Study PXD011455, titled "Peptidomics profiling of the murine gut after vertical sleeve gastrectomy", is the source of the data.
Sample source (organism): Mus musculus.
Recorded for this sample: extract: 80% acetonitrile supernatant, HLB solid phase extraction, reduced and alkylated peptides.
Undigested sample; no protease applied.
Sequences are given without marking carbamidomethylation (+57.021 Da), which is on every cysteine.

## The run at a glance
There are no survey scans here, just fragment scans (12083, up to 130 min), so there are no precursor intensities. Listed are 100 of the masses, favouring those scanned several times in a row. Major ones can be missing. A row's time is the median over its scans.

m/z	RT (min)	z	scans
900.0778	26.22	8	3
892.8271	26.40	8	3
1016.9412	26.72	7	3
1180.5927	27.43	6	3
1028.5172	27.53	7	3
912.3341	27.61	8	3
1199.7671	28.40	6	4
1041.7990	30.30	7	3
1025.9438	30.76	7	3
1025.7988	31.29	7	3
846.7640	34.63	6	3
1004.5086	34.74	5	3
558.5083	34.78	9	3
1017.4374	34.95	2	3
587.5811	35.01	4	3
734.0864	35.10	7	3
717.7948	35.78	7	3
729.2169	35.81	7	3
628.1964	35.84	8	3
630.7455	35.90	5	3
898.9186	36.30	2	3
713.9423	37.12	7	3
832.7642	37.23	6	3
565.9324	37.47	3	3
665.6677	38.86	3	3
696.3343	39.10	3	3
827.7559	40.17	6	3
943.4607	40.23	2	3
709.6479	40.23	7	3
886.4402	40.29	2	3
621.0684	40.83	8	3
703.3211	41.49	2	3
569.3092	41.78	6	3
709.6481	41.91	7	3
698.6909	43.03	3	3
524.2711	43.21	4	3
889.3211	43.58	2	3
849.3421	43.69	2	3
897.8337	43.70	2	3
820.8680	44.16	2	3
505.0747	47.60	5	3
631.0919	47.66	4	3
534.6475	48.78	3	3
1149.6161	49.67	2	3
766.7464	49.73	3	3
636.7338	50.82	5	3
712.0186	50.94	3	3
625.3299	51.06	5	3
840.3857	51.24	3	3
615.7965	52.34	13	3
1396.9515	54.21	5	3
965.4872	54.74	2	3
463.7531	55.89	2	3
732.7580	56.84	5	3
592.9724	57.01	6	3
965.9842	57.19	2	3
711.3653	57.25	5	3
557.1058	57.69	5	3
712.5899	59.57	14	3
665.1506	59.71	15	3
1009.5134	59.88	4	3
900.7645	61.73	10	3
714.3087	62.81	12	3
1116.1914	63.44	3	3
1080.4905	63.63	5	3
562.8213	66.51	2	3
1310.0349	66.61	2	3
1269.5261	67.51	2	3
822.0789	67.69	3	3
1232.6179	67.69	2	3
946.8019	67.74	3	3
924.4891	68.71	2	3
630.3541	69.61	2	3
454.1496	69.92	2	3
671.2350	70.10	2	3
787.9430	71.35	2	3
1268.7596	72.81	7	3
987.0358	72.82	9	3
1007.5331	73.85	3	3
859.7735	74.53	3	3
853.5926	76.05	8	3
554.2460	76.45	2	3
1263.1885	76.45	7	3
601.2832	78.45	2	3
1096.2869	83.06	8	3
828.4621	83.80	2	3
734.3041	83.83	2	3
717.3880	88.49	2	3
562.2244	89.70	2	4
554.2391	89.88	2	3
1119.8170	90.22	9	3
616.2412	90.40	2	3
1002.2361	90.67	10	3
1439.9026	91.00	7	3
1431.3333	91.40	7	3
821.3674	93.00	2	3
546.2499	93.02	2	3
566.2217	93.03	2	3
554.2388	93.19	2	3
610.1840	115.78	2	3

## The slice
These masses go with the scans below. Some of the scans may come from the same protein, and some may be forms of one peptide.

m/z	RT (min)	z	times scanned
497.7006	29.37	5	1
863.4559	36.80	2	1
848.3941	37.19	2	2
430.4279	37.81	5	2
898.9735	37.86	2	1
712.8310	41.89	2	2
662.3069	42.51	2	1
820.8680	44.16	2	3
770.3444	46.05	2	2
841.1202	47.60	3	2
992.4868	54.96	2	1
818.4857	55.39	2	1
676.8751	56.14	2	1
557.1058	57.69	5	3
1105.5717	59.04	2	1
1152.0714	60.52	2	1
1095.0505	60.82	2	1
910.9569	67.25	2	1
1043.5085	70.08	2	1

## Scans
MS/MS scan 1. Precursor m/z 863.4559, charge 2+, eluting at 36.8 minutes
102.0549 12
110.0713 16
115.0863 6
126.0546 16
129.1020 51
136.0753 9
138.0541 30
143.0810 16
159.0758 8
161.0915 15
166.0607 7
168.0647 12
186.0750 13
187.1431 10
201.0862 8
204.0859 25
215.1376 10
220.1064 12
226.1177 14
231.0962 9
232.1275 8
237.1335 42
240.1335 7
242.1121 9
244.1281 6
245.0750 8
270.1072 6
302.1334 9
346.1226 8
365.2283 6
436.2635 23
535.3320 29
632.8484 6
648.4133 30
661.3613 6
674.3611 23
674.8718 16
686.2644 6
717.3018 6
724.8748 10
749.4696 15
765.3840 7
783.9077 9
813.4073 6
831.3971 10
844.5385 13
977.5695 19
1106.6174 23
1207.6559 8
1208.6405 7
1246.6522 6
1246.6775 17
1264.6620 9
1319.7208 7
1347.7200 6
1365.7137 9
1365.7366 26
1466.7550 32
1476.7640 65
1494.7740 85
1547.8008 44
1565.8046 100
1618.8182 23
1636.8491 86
Top candidate: VHKAVLTIDETGTEAAA (secure, 99%)
Source protein: Alpha-1-antitrypsin 1-2 (Serpina1b, P22599) (or a close relative)
Fragment ions: 102.0549 -> E immonium | 110.0713 -> H immonium | 143.0810 -> y2-H2O | 159.0758 -> TG internal | 161.0915 -> y2 | 187.1431 -> LT-CO internal | 201.0862 -> EA internal | 215.1376 -> LT internal | 231.0962 -> ET internal | 232.1275 -> y3 | 237.1335 -> b2 | 245.0750 -> DE internal | 302.1334 -> TEA internal | 346.1226 -> DET internal | 365.2283 -> b3 | 436.2635 -> b4 | 535.3320 -> b5 | 632.8484 -> b12++ | 648.4133 -> b6 | 674.3611 -> b13-H2O++ | 749.4696 -> b7 | 844.5385 -> b8-H2O | 977.5695 -> b9 | 1106.6174 -> b10 | 1207.6559 -> b11 | 1246.6775 -> b12-H2O | 1347.7200 -> b13-H2O | 1365.7366 -> b13 | 1476.7640 -> b14-H2O | 1494.7740 -> b14 | 1547.8008 -> b15-H2O | 1565.8046 -> b15 | 1618.8182 -> b16-H2O | 1636.8491 -> b16

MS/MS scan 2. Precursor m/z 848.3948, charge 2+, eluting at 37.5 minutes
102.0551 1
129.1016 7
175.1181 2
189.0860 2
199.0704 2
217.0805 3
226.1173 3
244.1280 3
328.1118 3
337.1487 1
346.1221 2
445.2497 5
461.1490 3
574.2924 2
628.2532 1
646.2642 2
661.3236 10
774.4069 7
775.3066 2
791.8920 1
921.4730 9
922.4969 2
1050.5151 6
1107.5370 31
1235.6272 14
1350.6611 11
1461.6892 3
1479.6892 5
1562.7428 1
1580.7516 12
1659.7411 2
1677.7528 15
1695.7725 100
Top candidate: DTEDKGEFLSEGGGVR (secure, 99%)
Source protein: Fibrinogen alpha chain (Fga, E9PV24)
Fragment ions: 102.0551 -> E immonium | 175.1181 -> y1 | 189.0860 -> a2 | 199.0704 -> b2-H2O | 217.0805 -> b2 | 244.1280 -> DK internal | 328.1118 -> b3-H2O | 346.1221 -> b3 | 445.2497 -> y5 | 461.1490 -> b4 | 574.2924 -> y6 | 628.2532 -> b6-H2O | 646.2642 -> b6 | 661.3236 -> y7 | 774.4069 -> y8 | 775.3066 -> b7 | 921.4730 -> y9 | 1050.5151 -> y10 | 1107.5370 -> y11 | 1235.6272 -> y12 | 1350.6611 -> y13 | 1461.6892 -> y14-H2O | 1479.6892 -> y14 | 1562.7428 -> y15-H2O | 1580.7516 -> y15 | 1695.7725 -> precursor

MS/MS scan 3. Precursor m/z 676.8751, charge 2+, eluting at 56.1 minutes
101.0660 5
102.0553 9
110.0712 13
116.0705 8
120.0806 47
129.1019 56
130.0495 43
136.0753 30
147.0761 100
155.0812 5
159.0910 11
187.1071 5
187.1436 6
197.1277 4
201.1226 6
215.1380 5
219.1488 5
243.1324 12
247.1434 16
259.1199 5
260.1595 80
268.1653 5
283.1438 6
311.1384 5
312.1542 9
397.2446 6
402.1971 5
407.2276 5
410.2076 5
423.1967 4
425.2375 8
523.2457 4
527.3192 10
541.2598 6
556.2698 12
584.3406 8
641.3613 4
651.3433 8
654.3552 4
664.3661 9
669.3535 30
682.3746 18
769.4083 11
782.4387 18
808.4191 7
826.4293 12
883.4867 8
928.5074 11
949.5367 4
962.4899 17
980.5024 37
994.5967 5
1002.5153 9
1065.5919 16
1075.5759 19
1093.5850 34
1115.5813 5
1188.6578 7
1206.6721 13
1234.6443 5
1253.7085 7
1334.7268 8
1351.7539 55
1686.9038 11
Top candidate: (-17.03)-QVTLKESGPGILQ (secure, 99%)
Source protein: Immunoglobulin heavy variable V8-12 (Ighv8-12, A0A0G2JDE1)
Fragment ions: 102.0553 -> E immonium | 130.0495 -> y1-NH3 | 147.0761 -> y1 | 155.0812 -> GP internal | 187.1436 -> TL-CO internal | 197.1277 -> TL-H2O internal | 201.1226 -> VT internal | 215.1380 -> TL internal | 243.1324 -> y2-NH3 | 260.1595 -> y2 | 268.1653 -> PGI internal | 312.1542 -> b3 | 397.2446 -> a4 | 402.1971 -> KESG internal | 407.2276 -> b4-H2O | 425.2375 -> b4 | 527.3192 -> y5 | 584.3406 -> y6 | 664.3661 -> b6-H2O | 682.3746 -> b6 | 769.4083 -> b7 | 808.4191 -> b8-H2O | 826.4293 -> b8 | 928.5074 -> y9 | 962.4899 -> b10-H2O | 980.5024 -> b10 | 1065.5919 -> a11 | 1075.5759 -> b11-H2O | 1093.5850 -> b11 | 1188.6578 -> b12-H2O | 1206.6721 -> b12

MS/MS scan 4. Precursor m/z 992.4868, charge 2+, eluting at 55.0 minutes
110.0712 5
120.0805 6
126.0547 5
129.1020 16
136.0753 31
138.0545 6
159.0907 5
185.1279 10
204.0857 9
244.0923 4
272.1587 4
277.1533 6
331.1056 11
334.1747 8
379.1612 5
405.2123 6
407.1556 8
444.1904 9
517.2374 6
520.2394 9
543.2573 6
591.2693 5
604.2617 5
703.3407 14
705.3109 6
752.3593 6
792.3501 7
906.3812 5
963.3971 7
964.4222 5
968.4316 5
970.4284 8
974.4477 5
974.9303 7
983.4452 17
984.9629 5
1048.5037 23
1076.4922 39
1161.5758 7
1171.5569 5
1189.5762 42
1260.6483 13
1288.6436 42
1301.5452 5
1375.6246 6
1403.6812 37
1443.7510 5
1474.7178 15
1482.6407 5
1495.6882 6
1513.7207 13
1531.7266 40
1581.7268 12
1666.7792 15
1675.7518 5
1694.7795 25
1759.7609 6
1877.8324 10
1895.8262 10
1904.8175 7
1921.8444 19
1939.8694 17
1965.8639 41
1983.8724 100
Top candidate: SDRSASTSGGGILVDAGYLAS (secure, 99%)
Source protein: Carbonyl reductase [NADPH] 2 (Cbr2, P08074)
Fragment ions: 136.0753 -> Y immonium | 244.0923 -> DAG internal | 272.1587 -> y3-H2O | 334.1747 -> GYL internal | 405.2123 -> AGYL internal | 407.1556 -> DAGY internal | 517.2374 -> b5 | 604.2617 -> b6 | 705.3109 -> b7 | 792.3501 -> b8 | 906.3812 -> b10 | 963.3971 -> b11 | 1048.5037 -> a12 | 1076.4922 -> b12 | 1161.5758 -> a13 | 1171.5569 -> b13-H2O | 1189.5762 -> b13 | 1260.6483 -> a14 | 1288.6436 -> b14 | 1403.6812 -> b15 | 1474.7178 -> b16 | 1513.7207 -> b17-H2O | 1531.7266 -> b17 | 1694.7795 -> b18

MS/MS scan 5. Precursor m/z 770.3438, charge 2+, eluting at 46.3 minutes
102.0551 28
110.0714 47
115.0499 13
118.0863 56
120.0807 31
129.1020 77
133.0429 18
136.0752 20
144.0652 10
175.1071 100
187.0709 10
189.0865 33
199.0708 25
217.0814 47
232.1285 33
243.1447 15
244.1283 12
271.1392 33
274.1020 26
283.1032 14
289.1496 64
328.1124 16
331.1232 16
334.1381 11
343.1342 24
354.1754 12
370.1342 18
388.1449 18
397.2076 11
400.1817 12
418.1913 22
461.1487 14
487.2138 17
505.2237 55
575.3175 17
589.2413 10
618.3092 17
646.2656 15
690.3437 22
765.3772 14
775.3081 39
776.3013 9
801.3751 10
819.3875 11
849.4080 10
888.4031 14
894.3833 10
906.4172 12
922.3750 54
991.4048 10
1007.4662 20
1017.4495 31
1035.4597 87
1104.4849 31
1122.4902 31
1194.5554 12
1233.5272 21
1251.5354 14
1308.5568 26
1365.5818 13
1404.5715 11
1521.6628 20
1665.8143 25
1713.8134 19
Against scan 2, the neutral mass is about 156.10 Da lighter. The peaks in common include that scan's b2, b4, b6 and b7. Shifted by that mass: scan 2's y5 to 289.1496 (y4 here), y6 to 418.1913 (y5 here), y7 to 505.2237 (y6 here), y8 to 618.3092 (y7 here), y9 to 765.3772 (y8 here).
Top candidate: DTEDKGEFLSEGGGV (secure, 99%)
Source protein: Fibrinogen alpha chain (Fga, E9PV24)
Fragment ions: 102.0551 -> E immonium | 115.0499 -> GG internal | 118.0863 -> y1 | 120.0807 -> F immonium | 175.1071 -> y2 | 187.0709 -> GE internal | 189.0865 -> a2 | 199.0708 -> b2-H2O | 217.0814 -> b2 | 232.1285 -> y3 | 244.1283 -> DK internal | 271.1392 -> y4-H2O | 274.1020 -> SEG internal | 289.1496 -> y4 | 328.1124 -> b3-H2O | 331.1232 -> SEGG internal | 334.1381 -> GEF internal | 400.1817 -> y5-H2O | 418.1913 -> y5 | 461.1487 -> b4 | 487.2138 -> y6-H2O | 505.2237 -> y6 | 589.2413 -> b5 | 618.3092 -> y7 | 646.2656 -> b6 | 765.3772 -> y8 | 775.3081 -> b7 | 894.3833 -> a8 | 922.3750 -> b8 | 1007.4662 -> a9 | 1017.4495 -> b9-H2O | 1035.4597 -> b9 | 1104.4849 -> b10-H2O | 1122.4902 -> b10 | 1194.5554 -> y12 | 1233.5272 -> b11-H2O | 1251.5354 -> b11 | 1308.5568 -> b12 | 1365.5818 -> b13

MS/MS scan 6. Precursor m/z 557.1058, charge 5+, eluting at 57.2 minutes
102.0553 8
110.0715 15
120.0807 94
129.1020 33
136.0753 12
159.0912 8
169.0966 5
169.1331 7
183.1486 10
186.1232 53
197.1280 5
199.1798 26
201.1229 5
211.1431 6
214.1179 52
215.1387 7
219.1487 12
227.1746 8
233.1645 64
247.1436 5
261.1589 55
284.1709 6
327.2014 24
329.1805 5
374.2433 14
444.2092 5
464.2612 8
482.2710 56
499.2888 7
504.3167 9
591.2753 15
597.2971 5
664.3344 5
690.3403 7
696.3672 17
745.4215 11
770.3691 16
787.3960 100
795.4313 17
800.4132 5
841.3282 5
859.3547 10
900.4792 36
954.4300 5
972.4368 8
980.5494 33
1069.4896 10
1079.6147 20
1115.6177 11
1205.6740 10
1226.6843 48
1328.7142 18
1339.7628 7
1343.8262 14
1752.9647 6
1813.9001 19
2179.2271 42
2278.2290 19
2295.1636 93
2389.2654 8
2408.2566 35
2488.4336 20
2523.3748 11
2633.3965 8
Top candidate: LFIIFEEHTQSPIFVGKVVDPTHK (secure, 99%)
Source protein: Alpha-1-antitrypsin 1-2 (Serpina1b, P22599) (or a close relative)
Fragment ions: 102.0553 -> E immonium | 110.0715 -> H immonium | 120.0807 -> F immonium | 129.1020 -> y1-H2O | 183.1486 -> PI-CO internal | 186.1232 -> GK internal | 199.1798 -> II-CO internal | 211.1431 -> PI internal | 219.1487 -> FV-CO internal | 227.1746 -> II internal | 233.1645 -> a2 | 247.1436 -> FV internal | 261.1589 -> b2 | 284.1709 -> y2 | 374.2433 -> b3 | 464.2612 -> y4-H2O | 482.2710 -> y4 | 597.2971 -> y5 | 664.3344 -> b11-H2O++ | 696.3672 -> y6 | 745.4215 -> b6-H2O | 795.4313 -> y7 | 980.5494 -> y9 | 1079.6147 -> y10 | 1226.6843 -> y11 | 1339.7628 -> y12 | 1752.9647 -> y16 | 2295.1636 -> y20 | 2408.2566 -> y21

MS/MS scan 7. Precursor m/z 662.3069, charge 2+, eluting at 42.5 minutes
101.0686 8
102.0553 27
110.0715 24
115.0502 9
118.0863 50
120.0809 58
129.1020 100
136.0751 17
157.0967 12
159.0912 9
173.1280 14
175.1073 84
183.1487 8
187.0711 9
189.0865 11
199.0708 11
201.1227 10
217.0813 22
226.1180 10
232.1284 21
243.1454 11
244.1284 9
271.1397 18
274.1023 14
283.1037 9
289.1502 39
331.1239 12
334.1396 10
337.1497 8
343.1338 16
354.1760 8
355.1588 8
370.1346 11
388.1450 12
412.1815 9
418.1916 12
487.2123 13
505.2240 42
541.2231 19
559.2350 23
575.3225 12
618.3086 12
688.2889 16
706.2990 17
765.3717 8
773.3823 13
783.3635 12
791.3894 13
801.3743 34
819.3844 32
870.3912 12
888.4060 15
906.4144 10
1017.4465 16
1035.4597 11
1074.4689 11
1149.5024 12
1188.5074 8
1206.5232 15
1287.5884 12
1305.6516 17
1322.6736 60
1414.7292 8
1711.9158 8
Relative to scan 5, the neutral mass is about 216.07 Da lighter. Shared peaks include scan 5's y1, y2, y3, y4, y5, y6, y7 and y8. Shifted by that mass: that scan's b7 to 559.2350 (b5 here), b8 to 706.2990 (b6 here), b9 to 819.3844 (b7 here), b10 to 906.4144 (b8 here), b11 to 1035.4597 (b9 here).
Top candidate: EDKGEFLSEGGGV (secure, 99%)
Source protein: Fibrinogen alpha chain (Fga, E9PV24)
Fragment ions: 102.0553 -> a1 | 115.0502 -> GG internal | 118.0863 -> y1 | 120.0809 -> F immonium | 157.0967 -> y2-H2O | 173.1280 -> LS-CO internal | 175.1073 -> y2 | 187.0711 -> GE internal | 201.1227 -> LS internal | 217.0813 -> a2 | 232.1284 -> y3 | 244.1284 -> DK internal | 271.1397 -> y4-H2O | 274.1023 -> SEG internal | 289.1502 -> y4 | 331.1239 -> SEGG internal | 334.1396 -> GEF internal | 355.1588 -> b3-H2O | 412.1815 -> b4-H2O | 418.1916 -> y5 | 487.2123 -> y6-H2O | 505.2240 -> y6 | 541.2231 -> b5-H2O | 559.2350 -> b5 | 618.3086 -> y7 | 688.2889 -> b6-H2O | 706.2990 -> b6 | 765.3717 -> y8 | 791.3894 -> a7 | 801.3743 -> b7-H2O | 819.3844 -> b7 | 888.4060 -> b8-H2O | 906.4144 -> b8 | 1017.4465 -> b9-H2O | 1035.4597 -> b9 | 1074.4689 -> b10-H2O | 1149.5024 -> b11 | 1188.5074 -> b12-H2O | 1206.5232 -> b12

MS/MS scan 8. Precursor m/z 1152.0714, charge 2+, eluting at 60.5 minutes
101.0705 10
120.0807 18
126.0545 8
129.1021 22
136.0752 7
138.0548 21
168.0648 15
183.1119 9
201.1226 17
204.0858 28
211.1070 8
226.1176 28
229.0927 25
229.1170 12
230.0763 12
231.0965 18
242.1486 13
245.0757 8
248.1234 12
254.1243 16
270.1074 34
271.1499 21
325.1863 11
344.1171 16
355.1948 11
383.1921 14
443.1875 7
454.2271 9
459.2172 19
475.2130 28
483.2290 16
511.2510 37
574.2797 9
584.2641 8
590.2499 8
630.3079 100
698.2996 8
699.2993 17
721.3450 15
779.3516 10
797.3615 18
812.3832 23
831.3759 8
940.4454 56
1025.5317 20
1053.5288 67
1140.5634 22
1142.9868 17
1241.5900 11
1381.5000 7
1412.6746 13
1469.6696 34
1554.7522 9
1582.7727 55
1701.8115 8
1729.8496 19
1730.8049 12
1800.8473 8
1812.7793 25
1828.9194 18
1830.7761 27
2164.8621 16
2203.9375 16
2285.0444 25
Top candidate: NRPDSELQLSTGNGLFVNNDL (secure, 99%)
Source protein: Alpha-1-antitrypsin 1-2 (Serpina1b, P22599) (or a close relative)
Fragment ions: 101.0705 -> Q immonium | 120.0807 -> F immonium | 229.0927 -> GNG internal | 229.1170 -> y2-H2O | 254.1243 -> b2-NH3 | 271.1499 -> b2 | 344.1171 -> NND internal | 443.1875 -> VNND internal | 475.2130 -> y4 | 483.2290 -> b4 | 574.2797 -> y5 | 699.2993 -> b6 | 721.3450 -> y6 | 812.3832 -> b7 | 940.4454 -> b8 | 1025.5317 -> a9 | 1053.5288 -> b9 | 1140.5634 -> b10 | 1241.5900 -> b11 | 1412.6746 -> b13 | 1469.6696 -> b14 | 1582.7727 -> b15 | 1729.8496 -> b16 | 1828.9194 -> b17

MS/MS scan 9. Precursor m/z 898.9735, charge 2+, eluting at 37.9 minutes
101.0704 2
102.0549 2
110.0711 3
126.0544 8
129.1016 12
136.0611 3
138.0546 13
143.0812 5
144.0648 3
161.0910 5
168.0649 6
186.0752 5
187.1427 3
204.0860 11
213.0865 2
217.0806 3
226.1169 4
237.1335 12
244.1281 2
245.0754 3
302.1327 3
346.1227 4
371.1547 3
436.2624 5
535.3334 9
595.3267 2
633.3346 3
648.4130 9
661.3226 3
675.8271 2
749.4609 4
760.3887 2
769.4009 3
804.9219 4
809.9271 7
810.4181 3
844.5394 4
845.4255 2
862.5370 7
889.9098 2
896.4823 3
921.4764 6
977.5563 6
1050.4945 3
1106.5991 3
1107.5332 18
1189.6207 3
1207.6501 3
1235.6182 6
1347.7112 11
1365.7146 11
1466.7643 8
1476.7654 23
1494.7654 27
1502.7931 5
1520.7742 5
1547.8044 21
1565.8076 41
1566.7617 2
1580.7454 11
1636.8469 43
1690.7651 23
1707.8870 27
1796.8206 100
Against scan 1, this peptide measures about 71.04 Da heavier. Recurring here: scan 1's b9, b10, b11, b13, b14, b15, b16 and y2.
Top candidate: VHKAVLTIDETGTEAAAA (secure, 99%)
Source protein: Alpha-1-antitrypsin 1-2 (Serpina1b, P22599) (or a close relative)
Fragment ions: 102.0549 -> E immonium | 110.0711 -> H immonium | 143.0812 -> y2-H2O | 161.0910 -> y2 | 217.0806 -> DE-CO internal | 237.1335 -> b2 | 245.0754 -> DE internal | 302.1327 -> TEA internal | 346.1227 -> DET internal | 436.2624 -> b4 | 535.3334 -> b5 | 595.3267 -> b11-H2O++ | 648.4130 -> b6 | 749.4609 -> b7 | 809.9271 -> b16-H2O++ | 810.4181 -> b16-NH3++ | 844.5394 -> b8-H2O | 845.4255 -> b17-H2O++ | 862.5370 -> b8 | 977.5563 -> b9 | 1106.5991 -> b10 | 1207.6501 -> b11 | 1347.7112 -> b13-H2O | 1365.7146 -> b13 | 1466.7643 -> a14 | 1476.7654 -> b14-H2O | 1494.7654 -> b14 | 1547.8044 -> b15-H2O | 1565.8076 -> b15 | 1636.8469 -> b16 | 1707.8870 -> b17

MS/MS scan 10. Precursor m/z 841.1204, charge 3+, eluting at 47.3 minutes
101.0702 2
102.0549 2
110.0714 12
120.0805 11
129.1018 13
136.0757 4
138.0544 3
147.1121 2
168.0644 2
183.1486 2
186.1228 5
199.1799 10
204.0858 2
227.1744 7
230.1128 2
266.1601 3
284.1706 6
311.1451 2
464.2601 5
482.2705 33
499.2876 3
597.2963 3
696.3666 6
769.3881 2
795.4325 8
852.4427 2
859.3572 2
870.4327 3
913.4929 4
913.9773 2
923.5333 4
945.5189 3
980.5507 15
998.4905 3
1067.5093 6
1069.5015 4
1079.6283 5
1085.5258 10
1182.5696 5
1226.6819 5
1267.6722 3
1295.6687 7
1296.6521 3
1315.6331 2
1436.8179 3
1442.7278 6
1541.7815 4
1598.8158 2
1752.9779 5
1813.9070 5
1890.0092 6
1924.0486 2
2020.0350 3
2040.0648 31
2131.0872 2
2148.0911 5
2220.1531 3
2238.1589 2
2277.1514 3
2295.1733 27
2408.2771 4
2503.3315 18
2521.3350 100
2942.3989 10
Compared with scan 6, the neutral mass is about 260.15 Da lighter. The peaks in common include that scan's y6, y7, y9, y10, y11, y16, y20 and y21.
Top candidate: IIFEEHTQSPIFVGKVVDPTHK (secure, 99%)
Source protein: Alpha-1-antitrypsin 1-2 (Serpina1b, P22599) (or a close relative)
Fragment ions: 101.0702 -> Q immonium | 102.0549 -> E immonium | 110.0714 -> H immonium | 120.0805 -> F immonium | 129.1018 -> y1-H2O | 147.1121 -> y1 | 186.1228 -> GK internal | 199.1799 -> a2 | 227.1744 -> b2 | 230.1128 -> TQ internal | 266.1601 -> y2-H2O | 284.1706 -> y2 | 464.2601 -> y4-H2O | 482.2705 -> y4 | 597.2963 -> y5 | 696.3666 -> y6 | 769.3881 -> b6 | 795.4325 -> y7 | 870.4327 -> b7 | 913.4929 -> b16++ | 923.5333 -> y8 | 945.5189 -> y17++ | 980.5507 -> y9 | 998.4905 -> b8 | 1067.5093 -> b9-H2O | 1079.6283 -> y10 | 1085.5258 -> b9 | 1182.5696 -> b10 | 1226.6819 -> y11 | 1267.6722 -> a11 | 1295.6687 -> b11 | 1436.8179 -> y13 | 1442.7278 -> b12 | 1541.7815 -> b13 | 1598.8158 -> b14 | 1752.9779 -> y16 | 1890.0092 -> y17 | 2040.0648 -> b18 | 2131.0872 -> y19-NH3 | 2148.0911 -> y19 | 2220.1531 -> b20-H2O | 2238.1589 -> b20 | 2277.1514 -> y20-H2O | 2295.1733 -> y20 | 2408.2771 -> y21 | 2521.3350 -> precursor

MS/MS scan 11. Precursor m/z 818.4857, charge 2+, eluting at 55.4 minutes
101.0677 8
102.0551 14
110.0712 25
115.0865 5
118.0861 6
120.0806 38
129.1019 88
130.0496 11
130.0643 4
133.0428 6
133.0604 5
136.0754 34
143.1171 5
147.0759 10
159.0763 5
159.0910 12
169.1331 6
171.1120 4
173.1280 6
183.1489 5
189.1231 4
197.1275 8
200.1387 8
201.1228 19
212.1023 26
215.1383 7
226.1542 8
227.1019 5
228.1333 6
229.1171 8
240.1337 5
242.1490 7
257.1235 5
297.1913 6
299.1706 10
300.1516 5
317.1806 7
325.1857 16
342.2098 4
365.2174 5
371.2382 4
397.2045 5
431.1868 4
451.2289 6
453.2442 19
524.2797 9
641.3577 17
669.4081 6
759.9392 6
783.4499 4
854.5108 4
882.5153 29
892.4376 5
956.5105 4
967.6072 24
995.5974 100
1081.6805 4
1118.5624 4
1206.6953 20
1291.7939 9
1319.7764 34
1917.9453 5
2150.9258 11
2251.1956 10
Top candidate: RVTIAQGGVLPNIQAV (probable, 90%)
Source protein: Histone H2A type 1-B (H2ac4, C0HKE1) (or a close relative)
Fragment ions: 118.0861 -> y1 | 171.1120 -> y2-H2O | 189.1231 -> y2 | 257.1235 -> AQG internal | 299.1706 -> y3-H2O | 300.1516 -> y3-NH3 | 317.1806 -> y3 | 325.1857 -> LPN internal | 453.2442 -> PNIQ internal | 524.2797 -> PNIQA internal | 641.3577 -> y6 | 669.4081 -> b6 | 759.9392 -> b15++ | 783.4499 -> b8 | 882.5153 -> b9 | 967.6072 -> a10 | 995.5974 -> b10 | 1206.6953 -> b12 | 1319.7764 -> b13

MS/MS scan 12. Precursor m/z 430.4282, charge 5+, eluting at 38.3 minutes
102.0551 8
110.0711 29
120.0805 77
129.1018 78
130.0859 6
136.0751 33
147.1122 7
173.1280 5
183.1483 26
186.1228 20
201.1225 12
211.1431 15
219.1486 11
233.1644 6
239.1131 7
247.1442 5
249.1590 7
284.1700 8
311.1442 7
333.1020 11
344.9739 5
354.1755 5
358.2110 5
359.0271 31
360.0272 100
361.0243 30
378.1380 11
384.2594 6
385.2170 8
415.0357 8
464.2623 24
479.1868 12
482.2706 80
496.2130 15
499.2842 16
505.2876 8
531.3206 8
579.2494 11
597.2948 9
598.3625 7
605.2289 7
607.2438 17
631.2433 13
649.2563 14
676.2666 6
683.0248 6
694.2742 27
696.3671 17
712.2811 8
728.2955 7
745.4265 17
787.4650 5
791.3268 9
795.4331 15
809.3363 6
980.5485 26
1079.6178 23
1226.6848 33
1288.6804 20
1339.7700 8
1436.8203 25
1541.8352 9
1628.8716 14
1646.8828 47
Compared with scan 10, the neutral mass is about 373.23 Da lighter. The peaks in common include that scan's y4, y5, y6, y7, y9, y10, y11 and y13. Moved by the same mass: scan 10's b9 to 712.2811 (b6 here), b10 to 809.3363 (b7 here).
Top candidate: EEHTQSPIFVGKVVDPTHK (secure, 99%)
Source protein: Alpha-1-antitrypsin 1-2 (Serpina1b, P22599) (or a close relative)
Fragment ions: 102.0551 -> a1 | 110.0711 -> H immonium | 120.0805 -> F immonium | 129.1018 -> y1-H2O | 130.0859 -> y1-NH3 | 147.1122 -> y1 | 183.1483 -> PI-CO internal | 186.1228 -> GK internal | 211.1431 -> PI internal | 219.1486 -> FV-CO internal | 239.1131 -> HT internal | 247.1442 -> FV internal | 284.1700 -> y2 | 358.2110 -> PIF internal | 378.1380 -> b3-H2O | 384.2594 -> VGKV internal | 385.2170 -> y3 | 464.2623 -> y4-H2O | 479.1868 -> b4-H2O | 482.2706 -> y4 | 496.2130 -> EHTQ internal | 597.2948 -> y5 | 607.2438 -> b5-H2O | 694.2742 -> b6-H2O | 696.3671 -> y6 | 712.2811 -> b6 | 791.3268 -> b7-H2O | 795.4331 -> y7 | 809.3363 -> b7 | 980.5485 -> y9 | 1079.6178 -> y10 | 1226.6848 -> y11 | 1339.7700 -> y12 | 1436.8203 -> y13

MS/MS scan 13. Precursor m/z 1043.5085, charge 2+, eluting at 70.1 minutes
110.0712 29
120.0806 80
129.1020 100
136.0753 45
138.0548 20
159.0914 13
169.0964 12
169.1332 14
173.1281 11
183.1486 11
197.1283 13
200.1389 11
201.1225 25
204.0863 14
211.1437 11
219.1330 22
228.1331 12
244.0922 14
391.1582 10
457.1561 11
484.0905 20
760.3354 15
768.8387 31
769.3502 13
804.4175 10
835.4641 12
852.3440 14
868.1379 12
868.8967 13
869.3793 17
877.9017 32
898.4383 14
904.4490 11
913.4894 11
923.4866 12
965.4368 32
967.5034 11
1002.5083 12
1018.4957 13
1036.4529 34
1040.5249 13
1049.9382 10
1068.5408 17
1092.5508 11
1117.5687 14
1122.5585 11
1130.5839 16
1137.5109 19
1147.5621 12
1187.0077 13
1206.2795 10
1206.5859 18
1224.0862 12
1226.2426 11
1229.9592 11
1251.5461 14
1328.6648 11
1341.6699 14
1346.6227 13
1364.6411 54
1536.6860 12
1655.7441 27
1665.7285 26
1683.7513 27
Top candidate: DQSPASHEIATNLGDFAISL (secure, 99%)
Source protein: Alpha-1-antitrypsin 1-2 (Serpina1b, P22599) (or a close relative)
Fragment ions: 110.0712 -> H immonium | 120.0806 -> F immonium | 169.0964 -> PA internal | 200.1389 -> NL-CO internal | 201.1225 -> y2-H2O | 219.1330 -> y2 | 228.1331 -> NL internal | 244.0922 -> b2 | 391.1582 -> GDFA internal | 760.3354 -> b15-NH3++ | 768.8387 -> b15++ | 835.4641 -> y8 | 852.3440 -> b8 | 868.8967 -> b17-H2O++ | 869.3793 -> b17-NH3++ | 877.9017 -> b17++ | 965.4368 -> b9 | 1036.4529 -> b10 | 1137.5109 -> b11 | 1251.5461 -> b12 | 1346.6227 -> b13-H2O | 1364.6411 -> b13 | 1536.6860 -> b15 | 1665.7285 -> b16-H2O | 1683.7513 -> b16

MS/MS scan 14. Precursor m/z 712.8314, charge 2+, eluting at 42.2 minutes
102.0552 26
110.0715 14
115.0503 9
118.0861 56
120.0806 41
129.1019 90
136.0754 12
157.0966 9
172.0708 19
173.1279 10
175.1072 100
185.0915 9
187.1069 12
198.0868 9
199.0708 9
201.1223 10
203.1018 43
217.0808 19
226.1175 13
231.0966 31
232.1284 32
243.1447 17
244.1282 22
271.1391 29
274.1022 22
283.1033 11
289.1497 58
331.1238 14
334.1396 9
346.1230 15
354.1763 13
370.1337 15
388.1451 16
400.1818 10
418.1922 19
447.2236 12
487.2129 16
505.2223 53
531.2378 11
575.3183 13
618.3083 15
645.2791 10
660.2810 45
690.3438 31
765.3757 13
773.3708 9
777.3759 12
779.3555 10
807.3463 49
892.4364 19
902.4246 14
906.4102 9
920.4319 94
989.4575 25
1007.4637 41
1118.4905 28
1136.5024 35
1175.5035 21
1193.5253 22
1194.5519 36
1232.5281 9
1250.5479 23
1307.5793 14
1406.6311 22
Relative to scan 7, this peptide measures about 101.05 Da heavier. Shared peaks include that scan's y1, y2, y3, y4, y5, y6, y7 and y8. Shifted by that mass: that scan's b5 to 660.2810 (b6 here), b6 to 807.3463 (b7 here), b7 to 920.4319 (b8 here), b8 to 1007.4637 (b9 here), b9 to 1136.5024 (b10 here).
Top candidate: TEDKGEFLSEGGGV (secure, 99%)
Source protein: Fibrinogen alpha chain (Fga, E9PV24)
Fragment ions: 102.0552 -> E immonium | 115.0503 -> GG internal | 118.0861 -> y1 | 120.0806 -> F immonium | 157.0966 -> y2-H2O | 172.0708 -> GGG internal | 173.1279 -> LS-CO internal | 175.1072 -> y2 | 199.0708 -> SE-H2O internal | 201.1223 -> LS internal | 203.1018 -> a2 | 217.0808 -> SE internal | 231.0966 -> b2 | 232.1284 -> y3 | 244.1282 -> DK internal | 271.1391 -> y4-H2O | 274.1022 -> SEG internal | 289.1497 -> y4 | 331.1238 -> SEGG internal | 334.1396 -> GEF internal | 346.1230 -> b3 | 400.1818 -> y5-H2O | 418.1922 -> y5 | 447.2236 -> GEFL internal | 487.2129 -> y6-H2O | 505.2223 -> y6 | 531.2378 -> b5 | 618.3083 -> y7 | 645.2791 -> b13-H2O++ | 660.2810 -> b6 | 765.3757 -> y8 | 779.3555 -> a7 | 807.3463 -> b7 | 892.4364 -> a8 | 902.4246 -> b8-H2O | 920.4319 -> b8 | 989.4575 -> b9-H2O | 1007.4637 -> b9 | 1118.4905 -> b10-H2O | 1136.5024 -> b10 | 1193.5253 -> b11 | 1194.5519 -> y12 | 1232.5281 -> b12-H2O | 1250.5479 -> b12 | 1307.5793 -> b13

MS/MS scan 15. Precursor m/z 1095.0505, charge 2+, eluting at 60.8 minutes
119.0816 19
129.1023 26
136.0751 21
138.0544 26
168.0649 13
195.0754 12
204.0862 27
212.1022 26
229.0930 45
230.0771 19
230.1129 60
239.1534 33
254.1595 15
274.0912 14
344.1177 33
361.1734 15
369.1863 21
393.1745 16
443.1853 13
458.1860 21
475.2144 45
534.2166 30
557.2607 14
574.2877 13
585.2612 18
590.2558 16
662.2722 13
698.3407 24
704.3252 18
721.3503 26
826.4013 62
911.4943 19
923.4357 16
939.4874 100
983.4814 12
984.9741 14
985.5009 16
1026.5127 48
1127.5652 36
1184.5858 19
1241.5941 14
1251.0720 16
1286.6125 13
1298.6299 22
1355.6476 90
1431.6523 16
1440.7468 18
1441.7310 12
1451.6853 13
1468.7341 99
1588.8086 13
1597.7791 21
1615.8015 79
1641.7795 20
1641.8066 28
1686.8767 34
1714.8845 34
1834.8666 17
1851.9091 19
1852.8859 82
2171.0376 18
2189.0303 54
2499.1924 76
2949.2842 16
Against scan 8, the neutral mass is about 114.04 Da lighter. The peaks in common include that scan's y4, y5 and y6. Shifted by that mass: scan 8's b4 to 369.1863 (b3 here), b6 to 585.2612 (b5 here), b7 to 698.3407 (b6 here), b8 to 826.4013 (b7 here), b9 to 939.4874 (b8 here).
Top candidate: RPDSELQLSTGNGLFVNNDL (secure, 99%)
Source protein: Alpha-1-antitrypsin 1-2 (Serpina1b, P22599) (or a close relative)
Fragment ions: 229.0930 -> NN internal | 230.0771 -> ND internal | 254.1595 -> b2 | 344.1177 -> NND internal | 361.1734 -> y3 | 369.1863 -> b3 | 443.1853 -> VNND internal | 458.1860 -> y4-NH3 | 475.2144 -> y4 | 557.2607 -> y5-NH3 | 574.2877 -> y5 | 585.2612 -> b5 | 698.3407 -> b6 | 704.3252 -> y6-NH3 | 721.3503 -> y6 | 826.4013 -> b7 | 911.4943 -> a8 | 939.4874 -> b8 | 1026.5127 -> b9 | 1127.5652 -> b10 | 1184.5858 -> b11 | 1298.6299 -> b12 | 1355.6476 -> b13 | 1440.7468 -> a14 | 1468.7341 -> b14 | 1597.7791 -> b15-H2O | 1615.8015 -> b15 | 1686.8767 -> a16 | 1714.8845 -> b16

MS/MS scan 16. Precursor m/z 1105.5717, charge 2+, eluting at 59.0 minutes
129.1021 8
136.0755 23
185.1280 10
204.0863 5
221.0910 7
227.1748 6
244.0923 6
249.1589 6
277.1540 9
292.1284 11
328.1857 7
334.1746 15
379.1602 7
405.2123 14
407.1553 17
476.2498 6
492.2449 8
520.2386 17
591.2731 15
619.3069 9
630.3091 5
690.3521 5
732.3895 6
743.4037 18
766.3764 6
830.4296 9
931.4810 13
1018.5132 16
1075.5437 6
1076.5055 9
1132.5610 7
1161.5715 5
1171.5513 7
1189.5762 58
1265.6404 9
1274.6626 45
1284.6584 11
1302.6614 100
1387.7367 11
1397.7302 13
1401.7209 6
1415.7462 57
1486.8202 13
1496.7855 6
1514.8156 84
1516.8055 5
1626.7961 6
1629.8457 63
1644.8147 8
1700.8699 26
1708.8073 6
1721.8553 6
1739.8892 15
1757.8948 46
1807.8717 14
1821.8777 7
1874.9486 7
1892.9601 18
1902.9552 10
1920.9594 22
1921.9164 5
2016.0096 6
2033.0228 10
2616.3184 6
Against scan 4, the neutral mass is about 226.17 Da heavier. Moved by the same mass: that scan's b5 to 743.4037 (b7 here), b6 to 830.4296 (b8 here), b7 to 931.4810 (b9 here), b8 to 1018.5132 (b10 here), b10 to 1132.5610 (b12 here).
Top candidate: LLSDRSASTSGGGILVDAGYLAS (secure, 99%)
Source protein: Carbonyl reductase [NADPH] 2 (Cbr2, P08074)
Fragment ions: 136.0755 -> Y immonium | 185.1280 -> LA internal | 221.0910 -> GY internal | 227.1748 -> b2 | 244.0923 -> DAG internal | 249.1589 -> YL-CO internal | 277.1540 -> YL internal | 292.1284 -> AGY internal | 328.1857 -> LVD internal | 334.1746 -> GYL internal | 405.2123 -> AGYL internal | 407.1553 -> DAGY internal | 492.2449 -> y5-H2O | 743.4037 -> b7 | 830.4296 -> b8 | 931.4810 -> b9 | 1018.5132 -> b10 | 1075.5437 -> b11 | 1132.5610 -> b12 | 1189.5762 -> b13 | 1274.6626 -> a14 | 1284.6584 -> b14-H2O | 1302.6614 -> b14 | 1397.7302 -> b15-H2O | 1415.7462 -> b15 | 1486.8202 -> a16 | 1514.8156 -> b16 | 1629.8457 -> b17 | 1700.8699 -> b18 | 1739.8892 -> b19-H2O | 1757.8948 -> b19 | 1892.9601 -> a20 | 1902.9552 -> b20-H2O | 1920.9594 -> b20

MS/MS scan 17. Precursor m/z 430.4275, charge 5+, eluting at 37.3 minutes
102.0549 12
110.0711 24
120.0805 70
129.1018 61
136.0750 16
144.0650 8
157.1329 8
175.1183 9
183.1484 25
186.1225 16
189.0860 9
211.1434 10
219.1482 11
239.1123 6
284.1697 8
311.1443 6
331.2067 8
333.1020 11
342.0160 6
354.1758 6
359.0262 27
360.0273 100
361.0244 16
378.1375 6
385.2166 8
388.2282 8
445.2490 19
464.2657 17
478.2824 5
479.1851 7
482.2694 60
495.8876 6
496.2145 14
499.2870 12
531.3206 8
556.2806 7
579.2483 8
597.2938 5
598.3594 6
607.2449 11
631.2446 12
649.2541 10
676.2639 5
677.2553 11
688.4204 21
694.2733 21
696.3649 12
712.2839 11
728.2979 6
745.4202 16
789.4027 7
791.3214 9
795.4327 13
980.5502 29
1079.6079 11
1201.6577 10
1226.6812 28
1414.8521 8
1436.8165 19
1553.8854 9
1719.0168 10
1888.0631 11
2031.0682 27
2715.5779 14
The same precursor as scan 12. Recurring here: that scan's y4, y5, y6, y7, y9, y10, y11 and y13.
Top candidate: EEHTQSPIFVGKVVDPTHK (secure, 99%)
Source protein: Alpha-1-antitrypsin 1-2 (Serpina1b, P22599) (or a close relative)
Fragment ions: 102.0549 -> a1 | 110.0711 -> H immonium | 120.0805 -> F immonium | 129.1018 -> y1-H2O | 284.1697 -> y2 | 378.1375 -> b3-H2O | 385.2166 -> y3 | 479.1851 -> b4-H2O | 482.2694 -> y4 | 496.2145 -> EHTQ internal | 556.2806 -> b15+++ | 597.2938 -> y5 | 607.2449 -> b5-H2O | 694.2733 -> b6-H2O | 696.3649 -> y6 | 712.2839 -> b6 | 791.3214 -> b7-H2O | 795.4327 -> y7 | 980.5502 -> y9 | 1079.6079 -> y10 | 1226.6812 -> y11 | 1436.8165 -> y13

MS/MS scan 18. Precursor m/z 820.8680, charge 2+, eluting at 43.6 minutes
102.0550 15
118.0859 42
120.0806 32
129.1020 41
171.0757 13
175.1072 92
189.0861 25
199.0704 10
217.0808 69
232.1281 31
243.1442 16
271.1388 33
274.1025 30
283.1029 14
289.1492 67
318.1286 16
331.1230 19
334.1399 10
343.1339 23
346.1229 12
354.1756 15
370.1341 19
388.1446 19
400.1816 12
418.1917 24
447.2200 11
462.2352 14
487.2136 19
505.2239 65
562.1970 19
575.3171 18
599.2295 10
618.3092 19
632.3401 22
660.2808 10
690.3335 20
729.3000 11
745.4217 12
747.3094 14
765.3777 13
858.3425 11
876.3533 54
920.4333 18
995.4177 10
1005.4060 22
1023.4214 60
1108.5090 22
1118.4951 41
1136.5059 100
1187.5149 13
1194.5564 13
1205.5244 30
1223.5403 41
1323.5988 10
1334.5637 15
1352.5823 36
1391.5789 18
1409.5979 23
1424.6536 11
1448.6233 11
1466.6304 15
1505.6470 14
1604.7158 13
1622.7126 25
Relative to scan 5, the neutral mass is about 101.05 Da heavier. Shared peaks include scan 5's y2, y3, y4, y5, y6, y7, y8 and y12. Shifted by that mass: scan 5's b2 to 318.1286 (b3 here), b4 to 562.1970 (b5 here), b6 to 747.3094 (b7 here), b7 to 876.3533 (b8 here), b8 to 1023.4214 (b9 here).
Top candidate: TDTEDKGEFLSEGGGV (secure, 99%)
Source protein: Fibrinogen alpha chain (Fga, E9PV24)
Fragment ions: 102.0550 -> E immonium | 118.0859 -> y1 | 120.0806 -> F immonium | 175.1072 -> y2 | 189.0861 -> a2 | 199.0704 -> b2-H2O | 217.0808 -> b2 | 232.1281 -> y3 | 271.1388 -> y4-H2O | 274.1025 -> SEG internal | 289.1492 -> y4 | 318.1286 -> b3 | 331.1230 -> SEGG internal | 334.1399 -> GEF internal | 346.1229 -> DTE internal | 400.1816 -> y5-H2O | 418.1917 -> y5 | 447.2200 -> GEFL internal | 462.2352 -> KGEF internal | 487.2136 -> y6-H2O | 505.2239 -> y6 | 562.1970 -> b5 | 618.3092 -> y7 | 729.3000 -> b7-H2O | 747.3094 -> b7 | 765.3777 -> y8 | 858.3425 -> b8-H2O | 876.3533 -> b8 | 1005.4060 -> b9-H2O | 1023.4214 -> b9 | 1108.5090 -> a10 | 1118.4951 -> b10-H2O | 1136.5059 -> b10 | 1194.5564 -> y12 | 1205.5244 -> b11-H2O | 1223.5403 -> b11 | 1323.5988 -> y13 | 1334.5637 -> b12-H2O | 1352.5823 -> b12 | 1391.5789 -> b13-H2O | 1409.5979 -> b13 | 1424.6536 -> y14 | 1448.6233 -> b14-H2O | 1466.6304 -> b14 | 1505.6470 -> b15-H2O

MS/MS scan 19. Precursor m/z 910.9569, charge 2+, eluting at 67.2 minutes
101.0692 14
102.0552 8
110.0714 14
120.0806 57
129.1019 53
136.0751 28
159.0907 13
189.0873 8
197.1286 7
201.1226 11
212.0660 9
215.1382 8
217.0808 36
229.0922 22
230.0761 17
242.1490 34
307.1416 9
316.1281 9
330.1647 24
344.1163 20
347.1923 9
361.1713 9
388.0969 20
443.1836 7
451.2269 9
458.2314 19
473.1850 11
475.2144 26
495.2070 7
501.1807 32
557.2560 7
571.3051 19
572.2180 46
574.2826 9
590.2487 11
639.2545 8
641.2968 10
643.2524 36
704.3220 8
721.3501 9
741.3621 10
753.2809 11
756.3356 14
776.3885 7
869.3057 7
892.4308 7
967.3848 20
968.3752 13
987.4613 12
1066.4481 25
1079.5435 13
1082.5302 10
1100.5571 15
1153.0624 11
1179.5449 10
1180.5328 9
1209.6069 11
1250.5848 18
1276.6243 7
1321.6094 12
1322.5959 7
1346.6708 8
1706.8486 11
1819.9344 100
Against scan 15, the neutral mass is about 368.19 Da lighter. The peaks in common include scan 15's y3, y4, y5 and y6. Moved by the same mass: scan 15's b5 to 217.0808 (b2 here), b8 to 571.3051 (b5 here), b13 to 987.4613 (b10 here), b14 to 1100.5571 (b11 here).
Top candidate: SELQLSTGNGLFVNNDL (secure, 99%)
Source protein: Alpha-1-antitrypsin 1-2 (Serpina1b, P22599) (or a close relative)
Fragment ions: 101.0692 -> Q immonium | 102.0552 -> E immonium | 120.0806 -> F immonium | 189.0873 -> a2 | 217.0808 -> b2 | 229.0922 -> GNG internal | 330.1647 -> b3 | 344.1163 -> NND internal | 361.1713 -> y3 | 443.1836 -> VNND internal | 475.2144 -> y4 | 557.2560 -> y5-NH3 | 571.3051 -> b5 | 574.2826 -> y5 | 704.3220 -> y6-NH3 | 721.3501 -> y6 | 987.4613 -> b10 | 1082.5302 -> b11-H2O | 1100.5571 -> b11 | 1250.5848 -> y12

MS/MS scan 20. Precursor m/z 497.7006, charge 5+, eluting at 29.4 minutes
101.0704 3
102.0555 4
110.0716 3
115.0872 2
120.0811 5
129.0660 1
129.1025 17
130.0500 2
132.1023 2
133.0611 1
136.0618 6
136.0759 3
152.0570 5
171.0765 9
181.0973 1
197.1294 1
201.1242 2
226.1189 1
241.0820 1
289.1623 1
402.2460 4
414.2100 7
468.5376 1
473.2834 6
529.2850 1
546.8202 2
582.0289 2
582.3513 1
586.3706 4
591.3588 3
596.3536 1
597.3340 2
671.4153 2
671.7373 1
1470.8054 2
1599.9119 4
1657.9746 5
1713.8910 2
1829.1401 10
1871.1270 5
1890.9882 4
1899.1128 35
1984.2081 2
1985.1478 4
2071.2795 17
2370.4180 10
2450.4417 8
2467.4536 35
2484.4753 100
Top candidate: AARDNKKTRIIPRHLQLAIRN (probable, 90%)
Source protein: Histone H2A type 1-B (H2ac4, C0HKE1) (or a close relative)
Fragment ions: 101.0704 -> Q immonium | 110.0716 -> H immonium | 115.0872 -> a2 | 133.0611 -> y1 | 289.1623 -> y2 | 402.2460 -> y3 | 414.2100 -> b4 | 473.2834 -> y4 | 586.3706 -> y5 | 1657.9746 -> b14 | 1829.1401 -> y15 | 1871.1270 -> a16 | 1899.1128 -> b16 | 2071.2795 -> y17 | 2484.4753 -> precursor

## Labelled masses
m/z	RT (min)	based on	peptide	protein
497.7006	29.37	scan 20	AARDNKKTRIIPRHLQLAIRN	H2ac4 (or a close relative)
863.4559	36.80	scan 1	VHKAVLTIDETGTEAAA	Serpina1b (or a close relative)
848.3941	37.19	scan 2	DTEDKGEFLSEGGGVR	Fga
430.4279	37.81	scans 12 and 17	EEHTQSPIFVGKVVDPTHK	Serpina1b (or a close relative)
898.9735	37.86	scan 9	VHKAVLTIDETGTEAAAA	Serpina1b (or a close relative)
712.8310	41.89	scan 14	TEDKGEFLSEGGGV	Fga
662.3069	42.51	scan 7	EDKGEFLSEGGGV	Fga
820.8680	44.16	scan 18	TDTEDKGEFLSEGGGV	Fga
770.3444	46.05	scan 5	DTEDKGEFLSEGGGV	Fga
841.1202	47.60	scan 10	IIFEEHTQSPIFVGKVVDPTHK	Serpina1b (or a close relative)
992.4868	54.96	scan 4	SDRSASTSGGGILVDAGYLAS	Cbr2
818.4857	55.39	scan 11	RVTIAQGGVLPNIQAV	H2ac4 (or a close relative)
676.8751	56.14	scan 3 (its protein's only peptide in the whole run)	(-17.03)-QVTLKESGPGILQ	Ighv8-12 (rests on one peptide)
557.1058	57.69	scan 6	LFIIFEEHTQSPIFVGKVVDPTHK	Serpina1b (or a close relative)
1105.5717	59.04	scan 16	LLSDRSASTSGGGILVDAGYLAS	Cbr2
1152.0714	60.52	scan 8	NRPDSELQLSTGNGLFVNNDL	Serpina1b (or a close relative)
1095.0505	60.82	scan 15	RPDSELQLSTGNGLFVNNDL	Serpina1b (or a close relative)
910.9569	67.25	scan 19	SELQLSTGNGLFVNNDL	Serpina1b (or a close relative)
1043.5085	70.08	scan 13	DQSPASHEIATNLGDFAISL	Serpina1b (or a close relative)

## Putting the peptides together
- Scans 1, 6, 8, 9, 10, 12, 13, 15, 17 and 19: 9 peptides of Alpha-1-antitrypsin 1-2 (Serpina1b, P22599). These scans cover residues 36-55, 122-142, 352-369 and 390-413 of its 413 residues. Each could also come from a close relative.
- Scans 2, 5, 7, 14 and 18: 5 peptides of Fibrinogen alpha chain (Fga, E9PV24). These scans cover residues 20-36 of its 789 residues.
- Scans 4 and 16: 2 peptides of Carbonyl reductase [NADPH] 2 (Cbr2, P08074). These scans cover residues 222-244 of its 244 residues.
- Scans 11 and 20: 2 peptides of Histone H2A type 1-B (H2ac4, C0HKE1). These scans cover residues 70-90 and 100-115 of its 130 residues. Each could also come from a close relative.